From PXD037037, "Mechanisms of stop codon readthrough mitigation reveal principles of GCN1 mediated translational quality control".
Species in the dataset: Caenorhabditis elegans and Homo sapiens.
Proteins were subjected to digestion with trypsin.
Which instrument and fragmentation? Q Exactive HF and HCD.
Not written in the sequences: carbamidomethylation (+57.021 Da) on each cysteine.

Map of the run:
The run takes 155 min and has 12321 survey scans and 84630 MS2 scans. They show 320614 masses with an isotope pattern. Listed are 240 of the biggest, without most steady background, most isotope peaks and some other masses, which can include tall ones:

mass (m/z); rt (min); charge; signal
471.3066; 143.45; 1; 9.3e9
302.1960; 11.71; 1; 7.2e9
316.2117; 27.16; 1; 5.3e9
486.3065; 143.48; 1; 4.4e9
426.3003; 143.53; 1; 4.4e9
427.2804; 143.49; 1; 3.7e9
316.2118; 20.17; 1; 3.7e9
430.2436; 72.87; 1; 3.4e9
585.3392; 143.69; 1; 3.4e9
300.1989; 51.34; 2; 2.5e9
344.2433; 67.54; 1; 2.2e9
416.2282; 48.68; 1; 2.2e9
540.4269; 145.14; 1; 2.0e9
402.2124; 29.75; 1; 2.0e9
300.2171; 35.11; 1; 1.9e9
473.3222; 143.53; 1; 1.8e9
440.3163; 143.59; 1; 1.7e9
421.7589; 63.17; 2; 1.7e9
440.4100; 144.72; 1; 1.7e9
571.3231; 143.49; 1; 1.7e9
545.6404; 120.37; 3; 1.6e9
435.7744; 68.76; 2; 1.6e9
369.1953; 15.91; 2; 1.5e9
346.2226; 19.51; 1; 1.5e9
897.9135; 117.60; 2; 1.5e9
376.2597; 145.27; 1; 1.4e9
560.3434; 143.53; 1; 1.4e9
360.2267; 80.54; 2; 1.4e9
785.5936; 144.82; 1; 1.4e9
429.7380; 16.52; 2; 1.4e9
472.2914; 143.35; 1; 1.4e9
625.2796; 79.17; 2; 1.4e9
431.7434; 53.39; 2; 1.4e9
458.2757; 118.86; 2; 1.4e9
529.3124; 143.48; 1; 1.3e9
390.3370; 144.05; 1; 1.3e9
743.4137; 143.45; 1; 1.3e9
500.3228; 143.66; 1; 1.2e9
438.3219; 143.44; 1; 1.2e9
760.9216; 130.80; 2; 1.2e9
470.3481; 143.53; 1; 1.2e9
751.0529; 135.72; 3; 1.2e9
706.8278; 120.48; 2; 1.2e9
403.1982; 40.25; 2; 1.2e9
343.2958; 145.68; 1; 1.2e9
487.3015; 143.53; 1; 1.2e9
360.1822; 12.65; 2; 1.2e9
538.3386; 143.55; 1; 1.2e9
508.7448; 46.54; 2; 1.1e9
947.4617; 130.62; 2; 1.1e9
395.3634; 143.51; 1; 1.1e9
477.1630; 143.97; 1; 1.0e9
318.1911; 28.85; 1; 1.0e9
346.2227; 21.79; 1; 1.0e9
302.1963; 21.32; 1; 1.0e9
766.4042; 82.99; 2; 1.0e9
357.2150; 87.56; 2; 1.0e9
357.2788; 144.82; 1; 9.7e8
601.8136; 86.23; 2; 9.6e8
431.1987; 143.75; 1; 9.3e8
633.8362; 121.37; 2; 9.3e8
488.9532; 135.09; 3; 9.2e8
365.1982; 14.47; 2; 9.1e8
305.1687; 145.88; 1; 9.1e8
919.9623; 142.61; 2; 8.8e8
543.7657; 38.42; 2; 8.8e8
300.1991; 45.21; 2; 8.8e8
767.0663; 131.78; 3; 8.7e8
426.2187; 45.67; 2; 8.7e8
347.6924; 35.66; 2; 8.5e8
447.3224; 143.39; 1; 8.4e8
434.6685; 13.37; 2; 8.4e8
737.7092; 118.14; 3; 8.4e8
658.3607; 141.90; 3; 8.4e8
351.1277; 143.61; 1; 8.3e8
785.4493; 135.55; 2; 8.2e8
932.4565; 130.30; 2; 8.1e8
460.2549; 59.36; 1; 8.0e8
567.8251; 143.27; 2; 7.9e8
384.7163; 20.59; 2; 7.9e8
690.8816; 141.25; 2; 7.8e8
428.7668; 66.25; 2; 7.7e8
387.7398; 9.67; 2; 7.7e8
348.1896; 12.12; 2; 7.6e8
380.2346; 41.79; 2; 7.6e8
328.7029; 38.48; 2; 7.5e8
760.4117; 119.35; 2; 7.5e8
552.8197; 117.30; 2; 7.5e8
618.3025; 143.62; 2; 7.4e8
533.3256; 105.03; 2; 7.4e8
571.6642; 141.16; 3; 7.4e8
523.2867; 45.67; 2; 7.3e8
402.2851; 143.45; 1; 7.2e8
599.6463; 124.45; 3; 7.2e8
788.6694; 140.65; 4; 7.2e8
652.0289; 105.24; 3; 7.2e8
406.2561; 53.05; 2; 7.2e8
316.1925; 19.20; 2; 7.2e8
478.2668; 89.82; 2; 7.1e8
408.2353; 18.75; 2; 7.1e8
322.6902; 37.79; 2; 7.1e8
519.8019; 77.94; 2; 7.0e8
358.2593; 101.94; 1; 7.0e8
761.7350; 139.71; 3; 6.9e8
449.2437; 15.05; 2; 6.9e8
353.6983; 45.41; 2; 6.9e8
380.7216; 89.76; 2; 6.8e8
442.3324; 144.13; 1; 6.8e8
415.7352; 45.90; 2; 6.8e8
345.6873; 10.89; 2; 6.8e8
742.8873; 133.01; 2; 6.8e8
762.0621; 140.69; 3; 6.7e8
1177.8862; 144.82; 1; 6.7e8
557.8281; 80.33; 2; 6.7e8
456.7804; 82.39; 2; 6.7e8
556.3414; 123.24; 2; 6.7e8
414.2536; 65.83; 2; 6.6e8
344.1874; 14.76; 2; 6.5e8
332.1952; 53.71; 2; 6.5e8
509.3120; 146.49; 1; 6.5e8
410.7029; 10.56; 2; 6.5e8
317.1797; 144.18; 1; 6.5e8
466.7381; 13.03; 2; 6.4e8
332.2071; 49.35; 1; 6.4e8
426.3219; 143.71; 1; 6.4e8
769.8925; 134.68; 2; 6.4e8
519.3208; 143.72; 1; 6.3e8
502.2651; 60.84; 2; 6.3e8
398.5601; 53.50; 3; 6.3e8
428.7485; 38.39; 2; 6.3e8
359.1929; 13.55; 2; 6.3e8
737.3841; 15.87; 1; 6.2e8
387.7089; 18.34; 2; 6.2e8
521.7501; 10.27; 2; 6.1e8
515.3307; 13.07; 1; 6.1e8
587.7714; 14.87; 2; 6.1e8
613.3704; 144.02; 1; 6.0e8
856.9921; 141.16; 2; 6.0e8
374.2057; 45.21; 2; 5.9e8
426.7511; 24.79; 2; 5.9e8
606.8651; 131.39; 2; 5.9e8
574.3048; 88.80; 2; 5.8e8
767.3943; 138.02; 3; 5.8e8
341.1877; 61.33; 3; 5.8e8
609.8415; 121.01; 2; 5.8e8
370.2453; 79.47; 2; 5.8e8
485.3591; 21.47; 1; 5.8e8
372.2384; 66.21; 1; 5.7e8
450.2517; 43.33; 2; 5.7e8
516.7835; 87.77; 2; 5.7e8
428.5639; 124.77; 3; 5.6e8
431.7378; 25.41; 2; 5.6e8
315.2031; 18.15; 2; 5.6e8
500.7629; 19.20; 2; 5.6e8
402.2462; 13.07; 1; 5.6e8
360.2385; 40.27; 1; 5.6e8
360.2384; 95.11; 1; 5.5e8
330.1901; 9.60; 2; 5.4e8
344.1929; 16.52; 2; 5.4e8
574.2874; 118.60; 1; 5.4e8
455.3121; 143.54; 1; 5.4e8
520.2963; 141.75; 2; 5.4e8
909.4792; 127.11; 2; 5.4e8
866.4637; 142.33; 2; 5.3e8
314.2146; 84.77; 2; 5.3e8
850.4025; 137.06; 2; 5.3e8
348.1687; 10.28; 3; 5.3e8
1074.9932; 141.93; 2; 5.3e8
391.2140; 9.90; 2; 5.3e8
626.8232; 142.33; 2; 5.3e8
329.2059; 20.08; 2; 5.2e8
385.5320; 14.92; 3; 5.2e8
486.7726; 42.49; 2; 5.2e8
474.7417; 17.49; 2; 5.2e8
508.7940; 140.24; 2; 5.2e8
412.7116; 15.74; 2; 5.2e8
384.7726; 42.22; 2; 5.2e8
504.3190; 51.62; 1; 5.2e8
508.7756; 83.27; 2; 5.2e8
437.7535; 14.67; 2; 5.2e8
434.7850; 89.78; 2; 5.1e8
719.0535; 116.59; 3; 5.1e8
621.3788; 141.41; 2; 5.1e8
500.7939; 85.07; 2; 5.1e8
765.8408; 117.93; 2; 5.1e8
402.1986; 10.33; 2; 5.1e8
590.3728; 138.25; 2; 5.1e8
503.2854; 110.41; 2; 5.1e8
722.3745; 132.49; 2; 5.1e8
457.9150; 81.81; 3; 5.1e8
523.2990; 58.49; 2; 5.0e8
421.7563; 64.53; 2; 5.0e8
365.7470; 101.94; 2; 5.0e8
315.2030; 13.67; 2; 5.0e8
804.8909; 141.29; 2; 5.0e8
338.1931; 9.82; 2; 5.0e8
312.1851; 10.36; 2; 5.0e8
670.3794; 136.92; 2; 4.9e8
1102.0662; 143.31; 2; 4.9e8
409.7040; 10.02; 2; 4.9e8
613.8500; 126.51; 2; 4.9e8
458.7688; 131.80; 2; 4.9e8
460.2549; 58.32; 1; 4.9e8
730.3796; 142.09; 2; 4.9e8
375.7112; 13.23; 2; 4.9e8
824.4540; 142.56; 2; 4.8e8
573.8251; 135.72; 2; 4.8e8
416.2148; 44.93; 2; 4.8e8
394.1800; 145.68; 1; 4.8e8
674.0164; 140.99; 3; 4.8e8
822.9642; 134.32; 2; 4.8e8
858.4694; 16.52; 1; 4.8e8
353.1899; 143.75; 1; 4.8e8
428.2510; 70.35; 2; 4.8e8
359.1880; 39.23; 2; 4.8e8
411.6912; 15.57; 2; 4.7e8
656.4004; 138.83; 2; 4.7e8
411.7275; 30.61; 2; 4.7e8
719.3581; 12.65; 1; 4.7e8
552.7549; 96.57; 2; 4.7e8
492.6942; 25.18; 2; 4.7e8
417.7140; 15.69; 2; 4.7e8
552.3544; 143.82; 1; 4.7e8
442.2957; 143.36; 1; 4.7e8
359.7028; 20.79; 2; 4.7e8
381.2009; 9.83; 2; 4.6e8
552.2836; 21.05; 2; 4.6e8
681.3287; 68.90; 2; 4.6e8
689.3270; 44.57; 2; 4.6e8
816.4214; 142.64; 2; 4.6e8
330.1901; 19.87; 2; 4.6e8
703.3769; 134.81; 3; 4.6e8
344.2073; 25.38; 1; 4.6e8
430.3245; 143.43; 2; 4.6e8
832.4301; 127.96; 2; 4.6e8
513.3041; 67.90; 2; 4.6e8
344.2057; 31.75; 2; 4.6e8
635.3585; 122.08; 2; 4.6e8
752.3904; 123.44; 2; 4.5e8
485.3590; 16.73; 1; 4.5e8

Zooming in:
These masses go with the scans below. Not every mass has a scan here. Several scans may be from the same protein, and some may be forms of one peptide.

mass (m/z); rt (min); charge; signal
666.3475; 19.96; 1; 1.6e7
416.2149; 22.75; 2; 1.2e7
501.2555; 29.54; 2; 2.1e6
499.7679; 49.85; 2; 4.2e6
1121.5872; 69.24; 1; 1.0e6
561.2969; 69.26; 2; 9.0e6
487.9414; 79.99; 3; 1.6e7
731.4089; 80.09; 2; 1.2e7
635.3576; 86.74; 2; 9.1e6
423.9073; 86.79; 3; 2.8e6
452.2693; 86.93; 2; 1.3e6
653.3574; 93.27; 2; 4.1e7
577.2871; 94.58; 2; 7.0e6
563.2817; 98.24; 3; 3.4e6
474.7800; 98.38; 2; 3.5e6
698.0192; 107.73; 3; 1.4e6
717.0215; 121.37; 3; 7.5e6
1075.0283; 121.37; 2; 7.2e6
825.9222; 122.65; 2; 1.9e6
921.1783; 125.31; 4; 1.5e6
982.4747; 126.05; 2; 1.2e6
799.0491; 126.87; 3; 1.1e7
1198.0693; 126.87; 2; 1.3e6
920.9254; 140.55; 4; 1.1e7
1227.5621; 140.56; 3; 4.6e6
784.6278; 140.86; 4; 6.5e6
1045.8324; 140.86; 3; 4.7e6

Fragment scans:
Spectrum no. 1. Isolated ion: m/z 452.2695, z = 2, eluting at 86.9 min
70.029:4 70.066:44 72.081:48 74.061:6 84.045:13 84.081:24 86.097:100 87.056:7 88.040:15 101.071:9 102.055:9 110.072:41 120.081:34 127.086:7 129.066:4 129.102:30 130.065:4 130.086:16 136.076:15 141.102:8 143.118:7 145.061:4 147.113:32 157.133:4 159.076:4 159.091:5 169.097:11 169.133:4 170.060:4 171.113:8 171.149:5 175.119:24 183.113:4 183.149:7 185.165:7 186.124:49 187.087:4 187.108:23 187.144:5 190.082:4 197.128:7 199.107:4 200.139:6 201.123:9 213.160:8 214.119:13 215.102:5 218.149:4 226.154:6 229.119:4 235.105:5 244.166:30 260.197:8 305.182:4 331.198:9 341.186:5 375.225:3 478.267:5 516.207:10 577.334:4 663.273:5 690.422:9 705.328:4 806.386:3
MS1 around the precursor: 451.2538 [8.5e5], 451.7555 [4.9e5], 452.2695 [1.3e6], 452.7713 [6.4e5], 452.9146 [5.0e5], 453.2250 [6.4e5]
Assignments:
mz,ion
147.113,y1 +K
244.166,y2 +P
331.198,y3 +S
478.267,y4 +F
577.334,y5 +V
690.422,y6 +L
214.119,b2 +NV
129.102,y1-H2O
130.086,y1-NH3
226.154,y2-H2O
87.056,a1
186.124,a2
185.165,internal VL-CO
213.160,internal VL
70.066,imm P
72.081,imm V
84.081,imm K-NH3
86.097,imm L/I
120.081,imm F
Candidate sequences:
1) NVLVFSPK: 0.90
Source protein: Ack-related non-receptor tyrosine kinase (ark-1, G5EBZ8)

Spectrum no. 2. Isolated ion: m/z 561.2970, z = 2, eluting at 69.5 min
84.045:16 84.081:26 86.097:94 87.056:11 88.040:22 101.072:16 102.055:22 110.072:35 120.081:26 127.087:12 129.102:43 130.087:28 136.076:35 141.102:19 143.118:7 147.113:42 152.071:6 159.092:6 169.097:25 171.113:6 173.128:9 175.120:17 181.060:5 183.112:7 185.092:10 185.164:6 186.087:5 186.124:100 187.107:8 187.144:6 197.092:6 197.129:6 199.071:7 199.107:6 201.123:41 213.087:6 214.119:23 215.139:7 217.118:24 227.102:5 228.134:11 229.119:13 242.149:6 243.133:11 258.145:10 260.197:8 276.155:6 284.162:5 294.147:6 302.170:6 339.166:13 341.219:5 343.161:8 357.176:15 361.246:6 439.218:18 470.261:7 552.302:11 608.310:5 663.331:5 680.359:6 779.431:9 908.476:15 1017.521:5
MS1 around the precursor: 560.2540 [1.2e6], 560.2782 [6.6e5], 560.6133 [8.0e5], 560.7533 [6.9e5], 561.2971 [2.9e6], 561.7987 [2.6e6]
Assignments:
mz,ion
147.113,y1 +K
276.155,y2 +E
439.218,y3 +Y
552.302,y4 +L
680.359,y5 +Q
779.431,y6 +V
908.476,y7 +E
214.119,b2 +NV
343.161,b3 +E
129.102,y1-H2O
130.087,y1-NH3
258.145,y2-H2O
663.331,y5-NH3
197.092,b2-NH3
87.056,a1
186.124,a2
201.123,internal VE-CO
228.134,internal VQ
229.119,internal VE
242.149,internal QL
339.166,internal EVQ-H2O
341.219,internal VQL
357.176,internal EVQ
470.261,internal EVQL
84.045,imm E-H2O
84.081,imm K-NH3
86.097,imm L/I
101.072,imm Q
102.055,imm E
136.076,imm Y
Candidate sequences:
1) NVEVQLYEK: 0.99
Source protein: Transthyretin-like protein 16 (ttr-16, P55955)

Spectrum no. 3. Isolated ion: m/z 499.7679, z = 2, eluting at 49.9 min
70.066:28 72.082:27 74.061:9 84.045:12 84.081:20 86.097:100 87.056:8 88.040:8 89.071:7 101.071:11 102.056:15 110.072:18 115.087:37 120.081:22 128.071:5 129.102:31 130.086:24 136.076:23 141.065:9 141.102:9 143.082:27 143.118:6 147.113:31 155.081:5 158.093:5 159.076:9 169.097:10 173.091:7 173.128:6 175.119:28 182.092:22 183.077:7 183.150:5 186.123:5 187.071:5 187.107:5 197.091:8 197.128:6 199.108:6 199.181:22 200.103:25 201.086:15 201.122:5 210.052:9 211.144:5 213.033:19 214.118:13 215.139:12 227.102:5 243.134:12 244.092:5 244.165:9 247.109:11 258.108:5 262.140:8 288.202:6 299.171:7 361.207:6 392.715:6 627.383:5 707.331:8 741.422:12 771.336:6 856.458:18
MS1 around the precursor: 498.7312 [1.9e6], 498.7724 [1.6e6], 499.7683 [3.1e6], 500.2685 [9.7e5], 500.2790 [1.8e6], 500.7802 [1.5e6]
Assignments:
mz,ion
175.119,y1 +R
288.202,y2 +L
627.383,y5 +EPL
741.422,y6 +N
856.458,y7 +D
143.082,b2 +AA
258.108,b3 +D
158.093,y1-NH3
115.087,a2
70.066,imm P
84.045,imm E-H2O
86.097,imm L/I
87.056,imm N
88.040,imm D
102.056,imm E
Candidate sequences:
1) AADNEPLLR: 0.98
Source protein: Transmembrane GTPase fzo-1 (fzo-1, Q23424)

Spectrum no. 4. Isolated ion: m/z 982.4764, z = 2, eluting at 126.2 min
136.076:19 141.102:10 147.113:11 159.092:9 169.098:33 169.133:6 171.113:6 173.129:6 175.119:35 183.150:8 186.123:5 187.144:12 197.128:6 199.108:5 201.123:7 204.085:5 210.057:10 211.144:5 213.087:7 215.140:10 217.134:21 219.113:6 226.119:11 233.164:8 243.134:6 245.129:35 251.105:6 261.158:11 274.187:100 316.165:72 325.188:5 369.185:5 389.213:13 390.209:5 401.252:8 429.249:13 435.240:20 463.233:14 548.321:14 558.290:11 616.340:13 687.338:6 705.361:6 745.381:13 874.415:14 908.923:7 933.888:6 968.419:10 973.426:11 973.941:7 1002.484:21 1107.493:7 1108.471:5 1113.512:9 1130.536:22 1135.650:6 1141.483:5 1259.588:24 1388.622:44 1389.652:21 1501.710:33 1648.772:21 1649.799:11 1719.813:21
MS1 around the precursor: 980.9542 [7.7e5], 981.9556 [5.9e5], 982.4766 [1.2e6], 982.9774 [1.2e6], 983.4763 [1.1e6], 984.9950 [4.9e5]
Assignments:
mz,ion
175.119,y1 +R
274.187,y2 +V
389.213,y3 +D
616.340,y5 +QV
745.381,y6 +E
874.415,y7 +E
1002.484,y8 +Q
1130.536,y9 +Q
1259.588,y10 +E
1388.622,y11 +E
1501.710,y12 +L
1648.772,y13 +F
1719.813,y14 +A
245.129,b2 +FP
316.165,b3 +A
463.233,b4 +F
705.361,b6 +LE
1113.512,y9-NH3
217.134,a2
435.240,a4
141.102,internal PA-CO
169.098,internal PA
215.140,internal LE-CO
219.113,internal AF
233.164,internal FL-CO
243.134,internal LE
261.158,internal FL
429.249,internal PAFL
558.290,internal PAFLE
687.338,internal PAFLEE
Candidate sequences:
1) FPAFLEEQQEEQVDVR: 0.99
Source protein: dolichyl-P-Man:Man5GlcNAc2-PP-dolichol alpha-1,3-mannosyltransferase (algn-3, E5QCI3)

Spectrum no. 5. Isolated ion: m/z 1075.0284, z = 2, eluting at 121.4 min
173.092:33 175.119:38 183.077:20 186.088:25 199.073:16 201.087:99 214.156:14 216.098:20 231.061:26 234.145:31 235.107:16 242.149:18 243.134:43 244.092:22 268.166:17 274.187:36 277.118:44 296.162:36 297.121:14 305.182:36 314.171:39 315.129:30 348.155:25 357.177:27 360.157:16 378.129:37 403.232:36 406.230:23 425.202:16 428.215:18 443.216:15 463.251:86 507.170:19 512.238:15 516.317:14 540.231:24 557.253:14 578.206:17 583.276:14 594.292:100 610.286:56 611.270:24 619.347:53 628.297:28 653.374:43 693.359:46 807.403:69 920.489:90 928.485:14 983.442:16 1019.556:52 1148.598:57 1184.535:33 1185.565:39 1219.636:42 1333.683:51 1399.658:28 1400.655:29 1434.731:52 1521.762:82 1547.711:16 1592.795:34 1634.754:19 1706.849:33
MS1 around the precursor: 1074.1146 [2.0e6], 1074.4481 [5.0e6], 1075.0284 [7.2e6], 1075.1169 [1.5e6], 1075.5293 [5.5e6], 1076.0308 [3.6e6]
Assignments:
mz,ion
234.145,y2 +SK
305.182,y3 +A
406.230,y4 +T
463.251,y5 +G
594.292,y6 +M
693.359,y7 +V
807.403,y8 +N
920.489,y9 +L
1019.556,y10 +V
1148.598,y11 +E
1219.636,y12 +A
1333.683,y13 +N
1434.731,y14 +T
1521.762,y15 +S
1592.795,y16 +A
1706.849,y17 +N
201.087,b2 +EA
314.171,b3 +L
443.216,b4 +E
557.253,b5 +N
628.297,b6 +A
183.077,b2-H2O
296.162,b3-H2O
425.202,b4-H2O
540.231,b5-NH3
610.286,b6-H2O
611.270,b6-NH3
983.442,b10-H2O
173.092,a2
186.088,internal NA
216.098,internal TN
243.134,internal LE
244.092,internal EN
297.121,internal ENA-H2O
315.129,internal ENA
357.177,internal LEN
428.215,internal ALEN
Candidate sequences:
1) EALENASTNAEVLNVMGTASK: 0.99
Source protein: Charged multivesicular body protein 4b (vps-32.1, Q18886)

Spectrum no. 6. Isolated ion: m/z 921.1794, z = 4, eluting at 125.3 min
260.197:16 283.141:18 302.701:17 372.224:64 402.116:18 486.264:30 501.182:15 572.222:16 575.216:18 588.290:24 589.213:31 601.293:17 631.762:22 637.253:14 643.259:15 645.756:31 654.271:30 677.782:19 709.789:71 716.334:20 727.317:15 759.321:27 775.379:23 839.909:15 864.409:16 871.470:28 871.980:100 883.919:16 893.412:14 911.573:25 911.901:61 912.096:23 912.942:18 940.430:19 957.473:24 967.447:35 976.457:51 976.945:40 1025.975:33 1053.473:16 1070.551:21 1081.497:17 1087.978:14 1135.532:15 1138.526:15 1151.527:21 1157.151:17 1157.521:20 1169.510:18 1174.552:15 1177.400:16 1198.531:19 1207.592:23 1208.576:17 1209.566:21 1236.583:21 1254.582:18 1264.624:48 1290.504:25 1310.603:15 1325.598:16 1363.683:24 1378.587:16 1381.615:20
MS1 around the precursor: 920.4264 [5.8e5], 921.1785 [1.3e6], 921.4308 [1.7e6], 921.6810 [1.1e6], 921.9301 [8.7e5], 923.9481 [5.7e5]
Assignments:
mz,ion
372.224,y3 +PQK
486.264,y4 +N
601.293,y5 +D
716.334,y6 +D
957.473,y8 +QL
1070.551,y9 +L
1207.592,y10 +H
1264.624,y11 +G
1363.683,y12 +V
775.379,y14^2 +GE
839.909,y15^2 +E
976.457,y18^2 +EGS
1025.975,y19^2 +V
940.430,y8-NH3
967.447,y18-H2O^2
1081.497,y20-NH3^2
283.141,internal PQG
Candidate sequences:
1) LPQGMGHTTCCFLQVEGSEGEVGHLQLDDNPQK: 0.90
Source protein: Transmembrane GTPase fzo-1 (fzo-1, Q23424)

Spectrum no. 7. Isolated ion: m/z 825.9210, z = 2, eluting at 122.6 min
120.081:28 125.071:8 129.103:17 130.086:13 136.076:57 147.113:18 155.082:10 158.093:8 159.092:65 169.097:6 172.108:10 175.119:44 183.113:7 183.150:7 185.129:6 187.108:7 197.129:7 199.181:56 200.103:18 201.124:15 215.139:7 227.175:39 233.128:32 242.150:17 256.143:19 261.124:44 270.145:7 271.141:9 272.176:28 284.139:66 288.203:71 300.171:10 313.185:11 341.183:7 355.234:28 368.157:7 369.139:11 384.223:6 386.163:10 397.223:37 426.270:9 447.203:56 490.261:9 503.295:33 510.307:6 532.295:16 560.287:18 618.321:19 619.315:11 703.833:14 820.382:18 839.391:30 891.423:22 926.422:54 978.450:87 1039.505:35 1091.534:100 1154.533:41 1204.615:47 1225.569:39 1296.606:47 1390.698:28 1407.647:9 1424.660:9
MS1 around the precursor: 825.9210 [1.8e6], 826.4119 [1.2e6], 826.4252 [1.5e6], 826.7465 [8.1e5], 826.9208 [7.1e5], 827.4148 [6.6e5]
Assignments:
mz,ion
175.119,y1 +R
288.203,y2 +L
490.261,y4 +SD
839.391,y7 +GYE
926.422,y8 +S
1039.505,y9 +L
1154.533,y10 +D
1225.569,y11 +A
1296.606,y12 +A
1424.660,y13 +Q
227.175,b2 +LL
355.234,b3 +Q
426.270,b4 +A
158.093,y1-NH3
1407.647,y13-NH3
703.833,y13-H2O^2
199.181,a2
271.141,internal QAA
313.185,internal LQA
384.223,internal LQAA
136.076,imm Y
Candidate sequences:
1) LLQAADLSGYESDLR: 0.99
Source protein: Ack-related non-receptor tyrosine kinase (ark-1, G5EBZ8)
Looks chimeric with: YPWIISASDDQTVR/2 at m/z 825.91, with b2 261.124, b3 447.203, y4 503.295, b4 560.287, y5 618.321, y7 820.382, y8 891.423, y9 978.450, y10 1091.534, y11 1204.615, y12 1390.698

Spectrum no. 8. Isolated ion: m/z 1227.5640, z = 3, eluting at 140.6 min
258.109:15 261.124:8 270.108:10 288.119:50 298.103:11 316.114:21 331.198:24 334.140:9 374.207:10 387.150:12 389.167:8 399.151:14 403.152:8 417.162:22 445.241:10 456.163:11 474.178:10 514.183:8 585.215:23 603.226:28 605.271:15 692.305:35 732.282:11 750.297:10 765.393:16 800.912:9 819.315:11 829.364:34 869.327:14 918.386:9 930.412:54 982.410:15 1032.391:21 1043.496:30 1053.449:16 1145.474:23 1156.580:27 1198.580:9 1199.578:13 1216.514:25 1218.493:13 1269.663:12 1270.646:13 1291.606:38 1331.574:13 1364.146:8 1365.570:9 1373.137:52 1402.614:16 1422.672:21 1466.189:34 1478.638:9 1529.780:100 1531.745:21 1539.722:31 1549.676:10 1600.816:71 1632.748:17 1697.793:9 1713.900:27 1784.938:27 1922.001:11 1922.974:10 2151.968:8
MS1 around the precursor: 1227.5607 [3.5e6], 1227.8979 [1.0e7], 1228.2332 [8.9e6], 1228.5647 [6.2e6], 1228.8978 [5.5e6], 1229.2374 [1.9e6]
Assignments:
mz,ion
331.198,y3 +PSK
445.241,y4 +N
605.271,y5 +C
692.305,y6 +S
829.364,y7 +H
930.412,y8 +T
1043.496,y9 +I
1156.580,y10 +L
1269.663,y11 +L
1529.780,y13 +PY
765.393,y13^2
1600.816,y14 +A
800.912,y14^2
1713.900,y15 +I
1784.938,y16 +A
1922.001,y17 +H
1198.580,y21^2
1291.606,y23^2 +GE
1373.137,y24^2 +Y
1422.672,y25^2 +V
1466.189,y26^2 +S
1539.722,y27^2 +F
1632.748,y29^2 +GE
288.119,b3 +TDA
417.162,b4 +E
603.226,b6 +GE
750.297,b7 +F
1364.146,y24-H2O^2
270.108,b3-H2O
399.151,b4-H2O
585.215,b6-H2O
732.282,b7-H2O
819.315,b8-H2O
918.386,b9-H2O
389.167,a4
258.109,internal AEG
261.124,internal PY
298.103,internal DAE-H2O
316.114,internal DAE
334.140,internal GEF
374.207,internal PYL
387.150,internal AEGE
Candidate sequences:
1) TDAEGEFSVYGEEDETHAIAPYLLITHSCNPSK: 0.99
Source protein: Transthyretin-like protein 16 (ttr-16, P55955)

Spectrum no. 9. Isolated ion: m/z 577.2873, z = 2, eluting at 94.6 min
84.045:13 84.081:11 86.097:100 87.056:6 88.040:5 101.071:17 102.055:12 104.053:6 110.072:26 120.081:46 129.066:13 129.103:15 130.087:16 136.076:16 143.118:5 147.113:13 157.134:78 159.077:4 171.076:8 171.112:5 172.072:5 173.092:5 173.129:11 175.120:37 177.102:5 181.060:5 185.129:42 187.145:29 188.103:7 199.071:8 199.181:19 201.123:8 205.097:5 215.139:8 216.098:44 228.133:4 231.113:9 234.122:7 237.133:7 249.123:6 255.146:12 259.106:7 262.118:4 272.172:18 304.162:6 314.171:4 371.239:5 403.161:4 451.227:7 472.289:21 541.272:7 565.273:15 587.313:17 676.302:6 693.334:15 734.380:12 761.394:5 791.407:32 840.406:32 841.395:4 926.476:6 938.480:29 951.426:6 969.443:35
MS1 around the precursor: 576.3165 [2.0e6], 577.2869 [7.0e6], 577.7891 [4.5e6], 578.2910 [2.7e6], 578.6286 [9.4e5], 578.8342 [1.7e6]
Assignments:
mz,ion
175.120,y1 +R
304.162,y2 +E
451.227,y3 +F
565.273,y4 +N
693.334,y5 +Q
840.406,y6 +F
969.443,y7 +E
185.129,b2 +AL
314.171,b3 +E
676.302,y5-NH3
951.426,y7-H2O
157.134,a2
234.122,internal NF-CO
262.118,internal NF
84.045,imm E-H2O
86.097,imm L/I
87.056,imm N
101.071,imm Q
102.055,imm E
120.081,imm F
Candidate sequences:
1) ALEFQNFER: 0.99
Source protein: Transmembrane GTPase fzo-1 (fzo-1, Q23424)

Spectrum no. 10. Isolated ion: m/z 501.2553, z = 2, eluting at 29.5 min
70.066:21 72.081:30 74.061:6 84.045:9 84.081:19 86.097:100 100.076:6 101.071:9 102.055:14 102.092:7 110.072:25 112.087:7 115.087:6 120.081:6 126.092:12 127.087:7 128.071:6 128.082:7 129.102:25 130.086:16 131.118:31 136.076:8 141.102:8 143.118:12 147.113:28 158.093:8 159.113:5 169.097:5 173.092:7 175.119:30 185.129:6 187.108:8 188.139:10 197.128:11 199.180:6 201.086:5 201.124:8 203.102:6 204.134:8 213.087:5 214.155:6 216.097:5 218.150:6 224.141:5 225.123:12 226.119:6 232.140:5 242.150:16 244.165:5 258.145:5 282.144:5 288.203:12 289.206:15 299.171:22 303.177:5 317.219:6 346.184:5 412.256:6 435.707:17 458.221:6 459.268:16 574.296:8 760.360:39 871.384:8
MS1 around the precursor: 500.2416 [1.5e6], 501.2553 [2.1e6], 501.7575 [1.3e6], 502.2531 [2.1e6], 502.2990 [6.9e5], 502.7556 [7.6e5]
Assignments:
mz,ion
175.119,y1 +R
232.140,y2 +G
346.184,y3 +N
459.268,y4 +L
574.296,y5 +D
760.360,y7 +GE
242.150,b2 +LQ
299.171,b3 +G
158.093,y1-NH3
871.384,y8-NH3
435.707,y8-H2O^2
224.141,b2-H2O
225.123,b2-NH3
282.144,b3-NH3
214.155,a2
84.045,imm E-H2O
86.097,imm L/I
101.071,imm Q
102.055,imm E
112.087,imm R-NH3
Candidate sequences:
1) LQGEDLNGR: 0.99
Source protein: Probable splicing factor, arginine/serine-rich 2 (rsp-2, Q23120)

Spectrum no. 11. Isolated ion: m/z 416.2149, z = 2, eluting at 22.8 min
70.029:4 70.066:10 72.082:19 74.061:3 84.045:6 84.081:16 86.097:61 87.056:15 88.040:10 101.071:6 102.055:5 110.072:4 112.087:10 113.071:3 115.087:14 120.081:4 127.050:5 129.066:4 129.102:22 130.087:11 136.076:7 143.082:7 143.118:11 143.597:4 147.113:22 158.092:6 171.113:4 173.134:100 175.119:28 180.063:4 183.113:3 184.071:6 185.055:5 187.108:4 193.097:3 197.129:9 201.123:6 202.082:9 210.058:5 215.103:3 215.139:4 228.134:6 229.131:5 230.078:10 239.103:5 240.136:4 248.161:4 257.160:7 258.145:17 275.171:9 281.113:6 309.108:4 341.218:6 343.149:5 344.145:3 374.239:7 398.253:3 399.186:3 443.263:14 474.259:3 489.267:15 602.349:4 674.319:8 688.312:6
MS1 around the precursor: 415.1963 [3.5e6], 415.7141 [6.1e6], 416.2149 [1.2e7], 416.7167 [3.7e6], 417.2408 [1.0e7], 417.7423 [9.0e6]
Assignments:
mz,ion
147.113,y1 +K
275.171,y2 +Q
374.239,y3 +V
489.267,y4 +D
602.349,y5 +L
230.078,b2 +ND
129.102,y1-H2O
130.087,y1-NH3
257.160,y2-H2O
258.145,y2-NH3
87.056,a1
202.082,a2
344.145,internal DLD
72.082,imm V
84.045,imm Q-NH3
84.081,imm K-NH3
86.097,imm L/I
88.040,imm D
101.071,imm Q
Candidate sequences:
1) NDLDVQK: 0.99
Source protein: Transmembrane GTPase fzo-1 (fzo-1, Q23424)

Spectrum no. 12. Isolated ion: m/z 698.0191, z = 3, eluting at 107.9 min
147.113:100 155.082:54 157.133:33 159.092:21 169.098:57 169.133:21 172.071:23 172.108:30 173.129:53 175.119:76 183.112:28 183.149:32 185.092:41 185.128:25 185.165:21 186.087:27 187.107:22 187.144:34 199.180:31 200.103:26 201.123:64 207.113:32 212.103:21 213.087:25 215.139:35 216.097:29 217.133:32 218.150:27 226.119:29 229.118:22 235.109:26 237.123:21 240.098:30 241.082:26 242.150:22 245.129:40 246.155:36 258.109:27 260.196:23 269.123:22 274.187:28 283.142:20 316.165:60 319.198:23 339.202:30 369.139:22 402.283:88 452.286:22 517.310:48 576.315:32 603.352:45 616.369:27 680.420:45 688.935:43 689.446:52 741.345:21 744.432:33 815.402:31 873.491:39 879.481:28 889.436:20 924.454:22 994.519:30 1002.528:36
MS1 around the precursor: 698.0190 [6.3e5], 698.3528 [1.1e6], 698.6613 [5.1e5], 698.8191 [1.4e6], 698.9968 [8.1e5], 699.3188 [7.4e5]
Against scan 4, the neutral mass is about 128.10 Da heavier. The peaks in common include scan 4's b2 and b3. Moved by the same mass: scan 4's y2 to 402.283 (y3 here), y3 to 517.310 (y4 here), y5 to 744.432 (y6 here), y6 to 873.491 (y7 here), y7 to 1002.528 (y8 here).
Assignments:
mz,ion
147.113,y1 +K
402.283,y3 +VR
517.310,y4 +D
616.369,y5 +V
744.432,y6 +Q
873.491,y7 +E
1002.528,y8 +E
815.402,y13^2
924.454,y15^2 +AF
245.129,b2 +FP
316.165,b3 +A
576.315,b5 +FL
217.133,a2
Candidate sequences:
1) FPAFLEEQQEEQVDVRK: 0.99
Source protein: dolichyl-P-Man:Man5GlcNAc2-PP-dolichol alpha-1,3-mannosyltransferase (algn-3, E5QCI3)

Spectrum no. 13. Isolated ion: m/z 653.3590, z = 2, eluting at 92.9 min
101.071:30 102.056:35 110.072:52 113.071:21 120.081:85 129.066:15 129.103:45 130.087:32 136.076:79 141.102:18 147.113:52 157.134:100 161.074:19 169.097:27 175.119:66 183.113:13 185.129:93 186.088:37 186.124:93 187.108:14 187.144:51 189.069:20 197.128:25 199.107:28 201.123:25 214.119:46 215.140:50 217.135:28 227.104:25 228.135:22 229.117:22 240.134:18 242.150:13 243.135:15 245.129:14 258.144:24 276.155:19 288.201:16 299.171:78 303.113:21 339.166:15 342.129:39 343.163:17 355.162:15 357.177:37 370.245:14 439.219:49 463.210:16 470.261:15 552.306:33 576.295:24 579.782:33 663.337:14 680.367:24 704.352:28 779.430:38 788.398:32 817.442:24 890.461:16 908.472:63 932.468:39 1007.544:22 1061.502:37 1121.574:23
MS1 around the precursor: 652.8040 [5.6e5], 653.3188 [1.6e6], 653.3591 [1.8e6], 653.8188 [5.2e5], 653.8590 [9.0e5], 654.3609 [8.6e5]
Relative to scan 2, this peptide measures about 184.12 Da heavier. Shared peaks include that scan's y1, y2, y3, y4, y5, y6 and y7.
Assignments:
mz,ion
147.113,y1 +K
276.155,y2 +E
439.219,y3 +Y
552.306,y4 +L
680.367,y5 +Q
779.430,y6 +V
908.472,y7 +E
1007.544,y8 +V
1121.574,y9 +N
185.129,b2 +LA
299.171,b3 +N
129.103,y1-H2O
130.087,y1-NH3
258.144,y2-H2O
663.337,y5-NH3
890.461,y7-H2O
157.134,a2
339.166,internal EVQ-H2O
343.163,internal NVE
357.177,internal EVQ
470.261,internal EVQL
101.071,imm Q
102.056,imm E
136.076,imm Y
Candidate sequences:
1) LANVEVQLYEK: 0.99
Source protein: Transthyretin-like protein 16 (ttr-16, P55955)
Looks chimeric with: FPEDLQLQCR/2 at m/z 653.32, with y1 175.119, b2 245.129, y3 463.210, y4 576.295, y5 704.352, y7 932.468, y8 1061.502

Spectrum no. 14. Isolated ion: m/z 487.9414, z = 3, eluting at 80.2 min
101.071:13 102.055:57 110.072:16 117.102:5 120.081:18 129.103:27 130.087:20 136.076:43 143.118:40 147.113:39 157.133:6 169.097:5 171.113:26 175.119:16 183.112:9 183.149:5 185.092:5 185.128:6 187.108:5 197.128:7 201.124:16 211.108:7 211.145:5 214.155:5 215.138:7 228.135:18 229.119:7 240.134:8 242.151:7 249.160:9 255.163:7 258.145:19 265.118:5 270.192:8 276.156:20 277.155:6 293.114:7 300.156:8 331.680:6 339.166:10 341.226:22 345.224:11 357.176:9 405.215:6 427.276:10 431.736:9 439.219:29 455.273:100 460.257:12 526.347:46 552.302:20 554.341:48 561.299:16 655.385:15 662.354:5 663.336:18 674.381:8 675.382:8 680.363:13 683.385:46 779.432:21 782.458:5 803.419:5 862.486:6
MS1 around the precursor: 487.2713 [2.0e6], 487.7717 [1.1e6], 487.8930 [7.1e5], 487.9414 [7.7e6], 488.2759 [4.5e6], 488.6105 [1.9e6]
Compared with scan 13, this peptide measures about 156.10 Da heavier. Shared peaks include scan 13's y1, y2, y3, y4, y5 and y6. Moved by the same mass: that scan's b2 to 341.226 (b3 here), b3 to 455.273 (b4 here).
Assignments:
mz,ion
147.113,y1 +K
276.156,y2 +E
439.219,y3 +Y
552.302,y4 +L
680.363,y5 +Q
779.432,y6 +V
561.299,y9^2 +NVE
270.192,b2 +RL
341.226,b3 +A
455.273,b4 +N
554.341,b5 +V
683.385,b6 +E
782.458,b7 +V
129.103,y1-H2O
130.087,y1-NH3
258.145,y2-H2O
211.108,y3-H2O^2
662.354,y5-H2O
663.336,y5-NH3
331.680,y5-H2O^2
427.276,a4
526.347,a5
655.385,a6
157.133,internal LA-CO
185.128,internal LA
201.124,internal VE-CO
214.155,internal QL-CO
228.135,internal VQ
229.119,internal VE
242.151,internal QL
249.160,internal LY-CO
265.118,internal YE-CO
277.155,internal LY
293.114,internal YE
339.166,internal EVQ-H2O
357.176,internal EVQ
405.215,internal QLY
101.071,imm Q
102.055,imm E
136.076,imm Y
Candidate sequences:
1) RLANVEVQLYEK: 0.99
Source protein: Transthyretin-like protein 16 (ttr-16, P55955)

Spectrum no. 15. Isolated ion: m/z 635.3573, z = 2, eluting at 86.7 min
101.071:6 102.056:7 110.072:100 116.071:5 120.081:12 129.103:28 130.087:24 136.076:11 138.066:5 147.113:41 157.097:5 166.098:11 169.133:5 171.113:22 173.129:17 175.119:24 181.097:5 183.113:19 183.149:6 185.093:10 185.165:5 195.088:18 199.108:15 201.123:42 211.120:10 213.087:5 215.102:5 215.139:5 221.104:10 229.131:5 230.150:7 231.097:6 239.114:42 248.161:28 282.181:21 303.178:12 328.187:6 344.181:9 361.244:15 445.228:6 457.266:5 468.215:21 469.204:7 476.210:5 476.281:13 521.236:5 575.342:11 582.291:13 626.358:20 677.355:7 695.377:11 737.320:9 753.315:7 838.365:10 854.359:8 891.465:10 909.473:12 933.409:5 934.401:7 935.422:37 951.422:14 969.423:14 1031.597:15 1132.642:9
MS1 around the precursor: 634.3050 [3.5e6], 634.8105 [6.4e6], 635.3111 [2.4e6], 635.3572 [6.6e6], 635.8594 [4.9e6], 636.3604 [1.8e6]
Assignments:
mz,ion
147.113,y1 +K
248.161,y2 +T
361.244,y3 +L
476.281,y4 +D
575.342,y5 +V
1031.597,y9
1132.642,y10 +T
239.114,b2 +HT
469.204,b4 +TE
582.291,b5 +I
695.377,b6 +I
909.473,b8 +VD
129.103,y1-H2O
130.087,y1-NH3
230.150,y2-H2O
457.266,y8-NH3^2
221.104,b2-H2O
677.355,b6-H2O
891.465,b8-H2O
211.120,a2
626.358,p-H2O^2
213.087,internal TE-H2O
215.102,internal VD
215.139,internal LT
231.097,internal TE
328.187,internal IVD
344.181,internal TEI
445.228,internal TTEI
102.056,imm E
110.072,imm H
Candidate sequences:
1) HTTEIIVDLTK: 0.99
Source protein: Sphingosine-1-phosphate lyase (spl-1, Q9Y194)

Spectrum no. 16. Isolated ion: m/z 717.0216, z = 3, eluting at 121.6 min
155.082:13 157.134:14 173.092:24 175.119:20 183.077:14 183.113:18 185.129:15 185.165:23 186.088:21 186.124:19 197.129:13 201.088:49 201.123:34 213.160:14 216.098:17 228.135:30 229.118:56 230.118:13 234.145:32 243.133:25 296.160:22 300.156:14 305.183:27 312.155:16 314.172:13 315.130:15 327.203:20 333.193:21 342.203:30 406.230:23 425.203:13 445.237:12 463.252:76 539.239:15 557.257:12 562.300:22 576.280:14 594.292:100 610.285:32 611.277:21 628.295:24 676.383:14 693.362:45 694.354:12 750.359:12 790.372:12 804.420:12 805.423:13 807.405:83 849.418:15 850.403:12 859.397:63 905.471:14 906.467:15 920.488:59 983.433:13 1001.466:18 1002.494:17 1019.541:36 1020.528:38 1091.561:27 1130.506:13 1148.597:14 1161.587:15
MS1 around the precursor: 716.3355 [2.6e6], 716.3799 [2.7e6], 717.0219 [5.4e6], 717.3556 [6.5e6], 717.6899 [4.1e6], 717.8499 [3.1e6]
Same neutral mass as scan 5, in a different charge state and at about the same time. The peaks in common include scan 5's y3, y4, y5, y6, y7, y8, y9 and y11.
Assignments:
mz,ion
234.145,y2 +SK
305.183,y3 +A
406.230,y4 +T
463.252,y5 +G
594.292,y6 +M
693.362,y7 +V
807.405,y8 +N
920.488,y9 +L
1148.597,y11 +EV
201.088,b2 +EA
314.172,b3 +L
557.257,b5 +EN
628.295,b6 +A
1001.466,b10
1130.506,b11 +E
445.237,y5-H2O
576.280,y6-H2O
790.372,y8-NH3
183.077,b2-H2O
296.160,b3-H2O
425.203,b4-H2O
610.285,b6-H2O
983.433,b10-H2O
173.092,a2
157.134,internal AL-CO
185.129,internal AL
185.165,internal VL-CO
186.088,internal NA
201.123,internal EV-CO
213.160,internal VL
216.098,internal TN
228.135,internal LN
229.118,internal EV
243.133,internal LE
300.156,internal AEV
315.130,internal ENA
327.203,internal VLN
342.203,internal EVL
Candidate sequences:
1) EALENASTNAEVLNVMGTASK: 0.99
Source protein: Charged multivesicular body protein 4b (vps-32.1, Q18886)

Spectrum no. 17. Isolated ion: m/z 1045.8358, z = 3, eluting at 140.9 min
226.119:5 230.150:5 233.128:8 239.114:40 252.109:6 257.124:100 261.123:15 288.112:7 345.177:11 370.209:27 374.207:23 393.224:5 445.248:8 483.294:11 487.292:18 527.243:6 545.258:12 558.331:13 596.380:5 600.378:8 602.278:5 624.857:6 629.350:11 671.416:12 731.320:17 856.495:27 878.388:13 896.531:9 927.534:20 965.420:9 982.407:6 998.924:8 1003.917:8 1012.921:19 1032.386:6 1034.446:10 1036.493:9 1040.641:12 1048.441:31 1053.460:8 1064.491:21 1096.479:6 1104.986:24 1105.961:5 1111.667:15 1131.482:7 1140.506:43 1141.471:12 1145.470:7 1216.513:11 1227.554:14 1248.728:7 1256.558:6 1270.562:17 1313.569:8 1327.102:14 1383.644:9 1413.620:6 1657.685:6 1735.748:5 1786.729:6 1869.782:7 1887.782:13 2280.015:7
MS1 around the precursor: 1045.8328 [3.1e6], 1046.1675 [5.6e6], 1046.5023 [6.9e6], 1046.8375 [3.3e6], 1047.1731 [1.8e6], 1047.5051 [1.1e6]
Assignments:
mz,ion
257.124,y2 +TH
370.209,y3 +I
483.294,y4 +L
596.380,y5 +L
856.495,y7 +PY
927.534,y8 +A
624.857,y11^2 +HAI
1036.493,y18^2
230.150,b2 +KT
345.177,b3 +D
545.258,b5 +AE
602.278,b6 +G
731.320,b7 +E
878.388,b8 +F
965.420,b9 +S
1064.491,b10 +V
1227.554,b11 +Y
1413.620,b13 +GE
1657.685,b15 +ED
1786.729,b16 +E
1887.782,b17 +T
1012.921,b18^2 +H
1048.441,b19^2 +A
1104.986,b20^2 +I
2280.015,b21 +A
1140.506,b21^2
1270.562,b23^2 +PY
1327.102,b24^2 +L
1383.644,b25^2 +L
239.114,y2-H2O
527.243,b5-H2O
1869.782,b17-H2O
1003.917,b18-H2O^2
1096.479,b20-NH3^2
233.128,internal PY-CO
261.123,internal PY
374.207,internal PYL
393.224,internal HAIA
445.248,internal IAPY
487.292,internal PYLL
600.378,internal PYLLI
Candidate sequences:
1) KTDAEGEFSVYGEEDETHAIAPYLLITH: 0.99
Source protein: Transthyretin-like protein 16 (ttr-16, P55955)

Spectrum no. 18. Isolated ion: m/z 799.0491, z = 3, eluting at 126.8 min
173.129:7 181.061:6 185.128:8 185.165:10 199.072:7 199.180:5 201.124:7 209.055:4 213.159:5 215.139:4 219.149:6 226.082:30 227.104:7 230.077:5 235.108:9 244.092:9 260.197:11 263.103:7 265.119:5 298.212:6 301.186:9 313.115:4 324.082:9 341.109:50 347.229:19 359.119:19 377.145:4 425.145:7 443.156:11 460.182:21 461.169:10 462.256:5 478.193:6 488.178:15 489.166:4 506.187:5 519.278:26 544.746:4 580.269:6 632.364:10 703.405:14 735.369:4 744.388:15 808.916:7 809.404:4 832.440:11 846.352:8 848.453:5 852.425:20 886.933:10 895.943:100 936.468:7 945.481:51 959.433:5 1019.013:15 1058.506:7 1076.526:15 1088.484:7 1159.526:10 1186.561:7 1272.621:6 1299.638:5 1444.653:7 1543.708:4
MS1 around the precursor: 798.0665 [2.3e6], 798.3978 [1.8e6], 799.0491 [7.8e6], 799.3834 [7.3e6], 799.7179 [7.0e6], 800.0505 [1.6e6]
Assignments:
mz,ion
260.197,y2 +IK
347.229,y3 +S
462.256,y4 +D
519.278,y5 +G
632.364,y6 +I
703.405,y7 +A
832.440,y8 +E
744.388,y13^2
808.916,y14^2 +E
852.425,y15^2 +S
895.943,y16^2 +S
945.481,y17^2 +V
1019.013,y18^2 +F
1076.526,y19^2 +D
244.092,b2 +EN
359.119,b3 +D
506.187,b4 +F
886.933,y16-H2O^2
936.468,y17-H2O^2
226.082,b2-H2O
341.109,b3-H2O
488.178,b4-H2O
489.166,b4-NH3
478.193,a4
173.129,internal SI-CO
185.128,internal AI
201.124,internal SI
230.077,internal ND
235.108,internal DF-CO
263.103,internal DF
377.145,internal NDF
Candidate sequences:
1) ENDFVSSEQREEIEAIGDSIK: 0.99
Source protein: Transmembrane GTPase fzo-1 (fzo-1, Q23424)

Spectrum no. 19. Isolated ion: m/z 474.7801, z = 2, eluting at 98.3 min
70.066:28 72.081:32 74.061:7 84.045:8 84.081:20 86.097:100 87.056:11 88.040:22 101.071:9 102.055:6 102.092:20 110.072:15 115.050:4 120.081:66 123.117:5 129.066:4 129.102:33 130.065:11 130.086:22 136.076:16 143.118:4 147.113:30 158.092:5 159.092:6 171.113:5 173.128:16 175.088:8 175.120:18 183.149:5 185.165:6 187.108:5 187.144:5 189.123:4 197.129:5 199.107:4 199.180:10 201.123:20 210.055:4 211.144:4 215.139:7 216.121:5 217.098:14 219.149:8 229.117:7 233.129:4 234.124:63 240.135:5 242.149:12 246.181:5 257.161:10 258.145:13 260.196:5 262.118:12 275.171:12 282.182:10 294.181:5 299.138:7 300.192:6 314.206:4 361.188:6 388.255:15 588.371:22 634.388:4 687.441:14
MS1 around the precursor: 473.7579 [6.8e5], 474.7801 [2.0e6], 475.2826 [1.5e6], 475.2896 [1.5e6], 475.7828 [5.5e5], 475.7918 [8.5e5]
Assignments:
mz,ion
147.113,y1 +K
275.171,y2 +Q
388.255,y3 +L
588.371,y5 +SI
687.441,y6 +V
262.118,b2 +NF
361.188,b3 +V
129.102,y1-H2O
130.086,y1-NH3
257.161,y2-H2O
258.145,y2-NH3
87.056,a1
234.124,a2
173.128,internal SI-CO
187.108,internal VS
201.123,internal SI
242.149,internal LQ
282.182,internal VSI-H2O
300.192,internal VSI
314.206,internal SIL
72.081,imm V
84.045,imm Q-NH3
84.081,imm K-NH3
86.097,imm L/I
101.071,imm Q
120.081,imm F
Candidate sequences:
1) NFVSILQK: 0.99
Source protein: Uncharacterized protein (CELE_F17C11.11, Q9BI97)

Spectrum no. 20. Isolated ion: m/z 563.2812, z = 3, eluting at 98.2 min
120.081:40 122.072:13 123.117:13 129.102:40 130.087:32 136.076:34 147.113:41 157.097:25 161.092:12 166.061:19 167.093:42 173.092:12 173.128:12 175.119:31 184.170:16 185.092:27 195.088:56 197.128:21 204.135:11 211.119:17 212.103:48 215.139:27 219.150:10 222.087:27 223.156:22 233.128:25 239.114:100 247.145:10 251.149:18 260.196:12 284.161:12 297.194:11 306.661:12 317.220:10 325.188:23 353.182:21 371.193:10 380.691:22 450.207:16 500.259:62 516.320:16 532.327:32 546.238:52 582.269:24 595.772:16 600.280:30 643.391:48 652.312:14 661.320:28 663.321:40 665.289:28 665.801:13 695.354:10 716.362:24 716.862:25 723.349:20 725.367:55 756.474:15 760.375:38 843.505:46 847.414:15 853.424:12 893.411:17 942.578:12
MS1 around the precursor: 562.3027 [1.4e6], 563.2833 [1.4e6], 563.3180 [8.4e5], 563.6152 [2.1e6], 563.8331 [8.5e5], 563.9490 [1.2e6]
Assignments:
mz,ion
175.119,y1 +R
532.327,y4 +PLF
723.349,y12^2
760.375,y6-NH3
380.691,y6-NH3^2
893.411,b8-H2O
215.139,a2
120.081,imm F
Candidate sequences:
1) ELGDRPENMNPLFR: 0.60
Source protein: Nucleolar GTP-binding protein 2 (ngp-1, Q9XXN4), if the peptide is right

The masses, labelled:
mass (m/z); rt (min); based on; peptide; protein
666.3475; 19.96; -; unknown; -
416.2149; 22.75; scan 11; NDLDVQK; fzo-1
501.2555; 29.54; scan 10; LQGEDLNGR; rsp-2
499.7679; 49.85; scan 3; AADNEPLLR; fzo-1
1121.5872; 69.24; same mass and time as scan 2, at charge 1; NVEVQLYEK; ttr-16
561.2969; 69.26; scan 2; NVEVQLYEK; ttr-16
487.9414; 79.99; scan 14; RLANVEVQLYEK; ttr-16
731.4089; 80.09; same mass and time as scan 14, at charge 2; RLANVEVQLYEK; ttr-16
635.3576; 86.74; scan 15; HTTEIIVDLTK; spl-1
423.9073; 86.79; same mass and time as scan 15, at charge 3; HTTEIIVDLTK; spl-1
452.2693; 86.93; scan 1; NVLVFSPK; ark-1
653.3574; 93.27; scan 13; LANVEVQLYEK; ttr-16
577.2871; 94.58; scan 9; ALEFQNFER; fzo-1
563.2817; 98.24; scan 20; ELGDRPENMNPLFR (uncertain); ngp-1, if the peptide is right
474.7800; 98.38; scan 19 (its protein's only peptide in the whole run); NFVSILQK; Uncharacterized protein (Q9BI97) (rests on one peptide)
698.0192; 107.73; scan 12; FPAFLEEQQEEQVDVRK; algn-3
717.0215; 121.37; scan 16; EALENASTNAEVLNVMGTASK; vps-32.1
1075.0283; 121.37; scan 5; EALENASTNAEVLNVMGTASK; vps-32.1
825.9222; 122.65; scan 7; LLQAADLSGYESDLR; ark-1
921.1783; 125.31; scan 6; LPQGMGHTTCCFLQVEGSEGEVGHLQLDDNPQK; fzo-1
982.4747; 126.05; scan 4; FPAFLEEQQEEQVDVR; algn-3
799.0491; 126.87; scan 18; ENDFVSSEQREEIEAIGDSIK; fzo-1
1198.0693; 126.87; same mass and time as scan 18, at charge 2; ENDFVSSEQREEIEAIGDSIK; fzo-1
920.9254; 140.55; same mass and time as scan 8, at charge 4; TDAEGEFSVYGEEDETHAIAPYLLITHSCNPSK; ttr-16
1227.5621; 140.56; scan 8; TDAEGEFSVYGEEDETHAIAPYLLITHSCNPSK; ttr-16
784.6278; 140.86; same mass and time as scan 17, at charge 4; KTDAEGEFSVYGEEDETHAIAPYLLITH; ttr-16
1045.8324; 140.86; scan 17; KTDAEGEFSVYGEEDETHAIAPYLLITH; ttr-16

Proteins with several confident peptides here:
- Scans 1 and 7: 2 peptides of Ack-related non-receptor tyrosine kinase (ark-1, G5EBZ8). These scans cover residues 17-31 and 246-253 of its 1043 residues.
- Scans 2, 8, 13, 14 and 17: 5 peptides of Transthyretin-like protein 16 (ttr-16, P55955). These scans cover residues 36-47 and 60-93 of its 132 residues.
- Scans 3, 6, 9, 11 and 18: 5 peptides of Transmembrane GTPase fzo-1 (fzo-1, Q23424). These scans cover residues 31-39, 70-90, 126-158, 345-353 and 725-731 of its 774 residues.
- Scans 4 and 12: 2 peptides of dolichyl-P-Man:Man5GlcNAc2-PP-dolichol alpha-1,3-mannosyltransferase (algn-3, E5QCI3). These scans cover residues 449-465 of its 634 residues.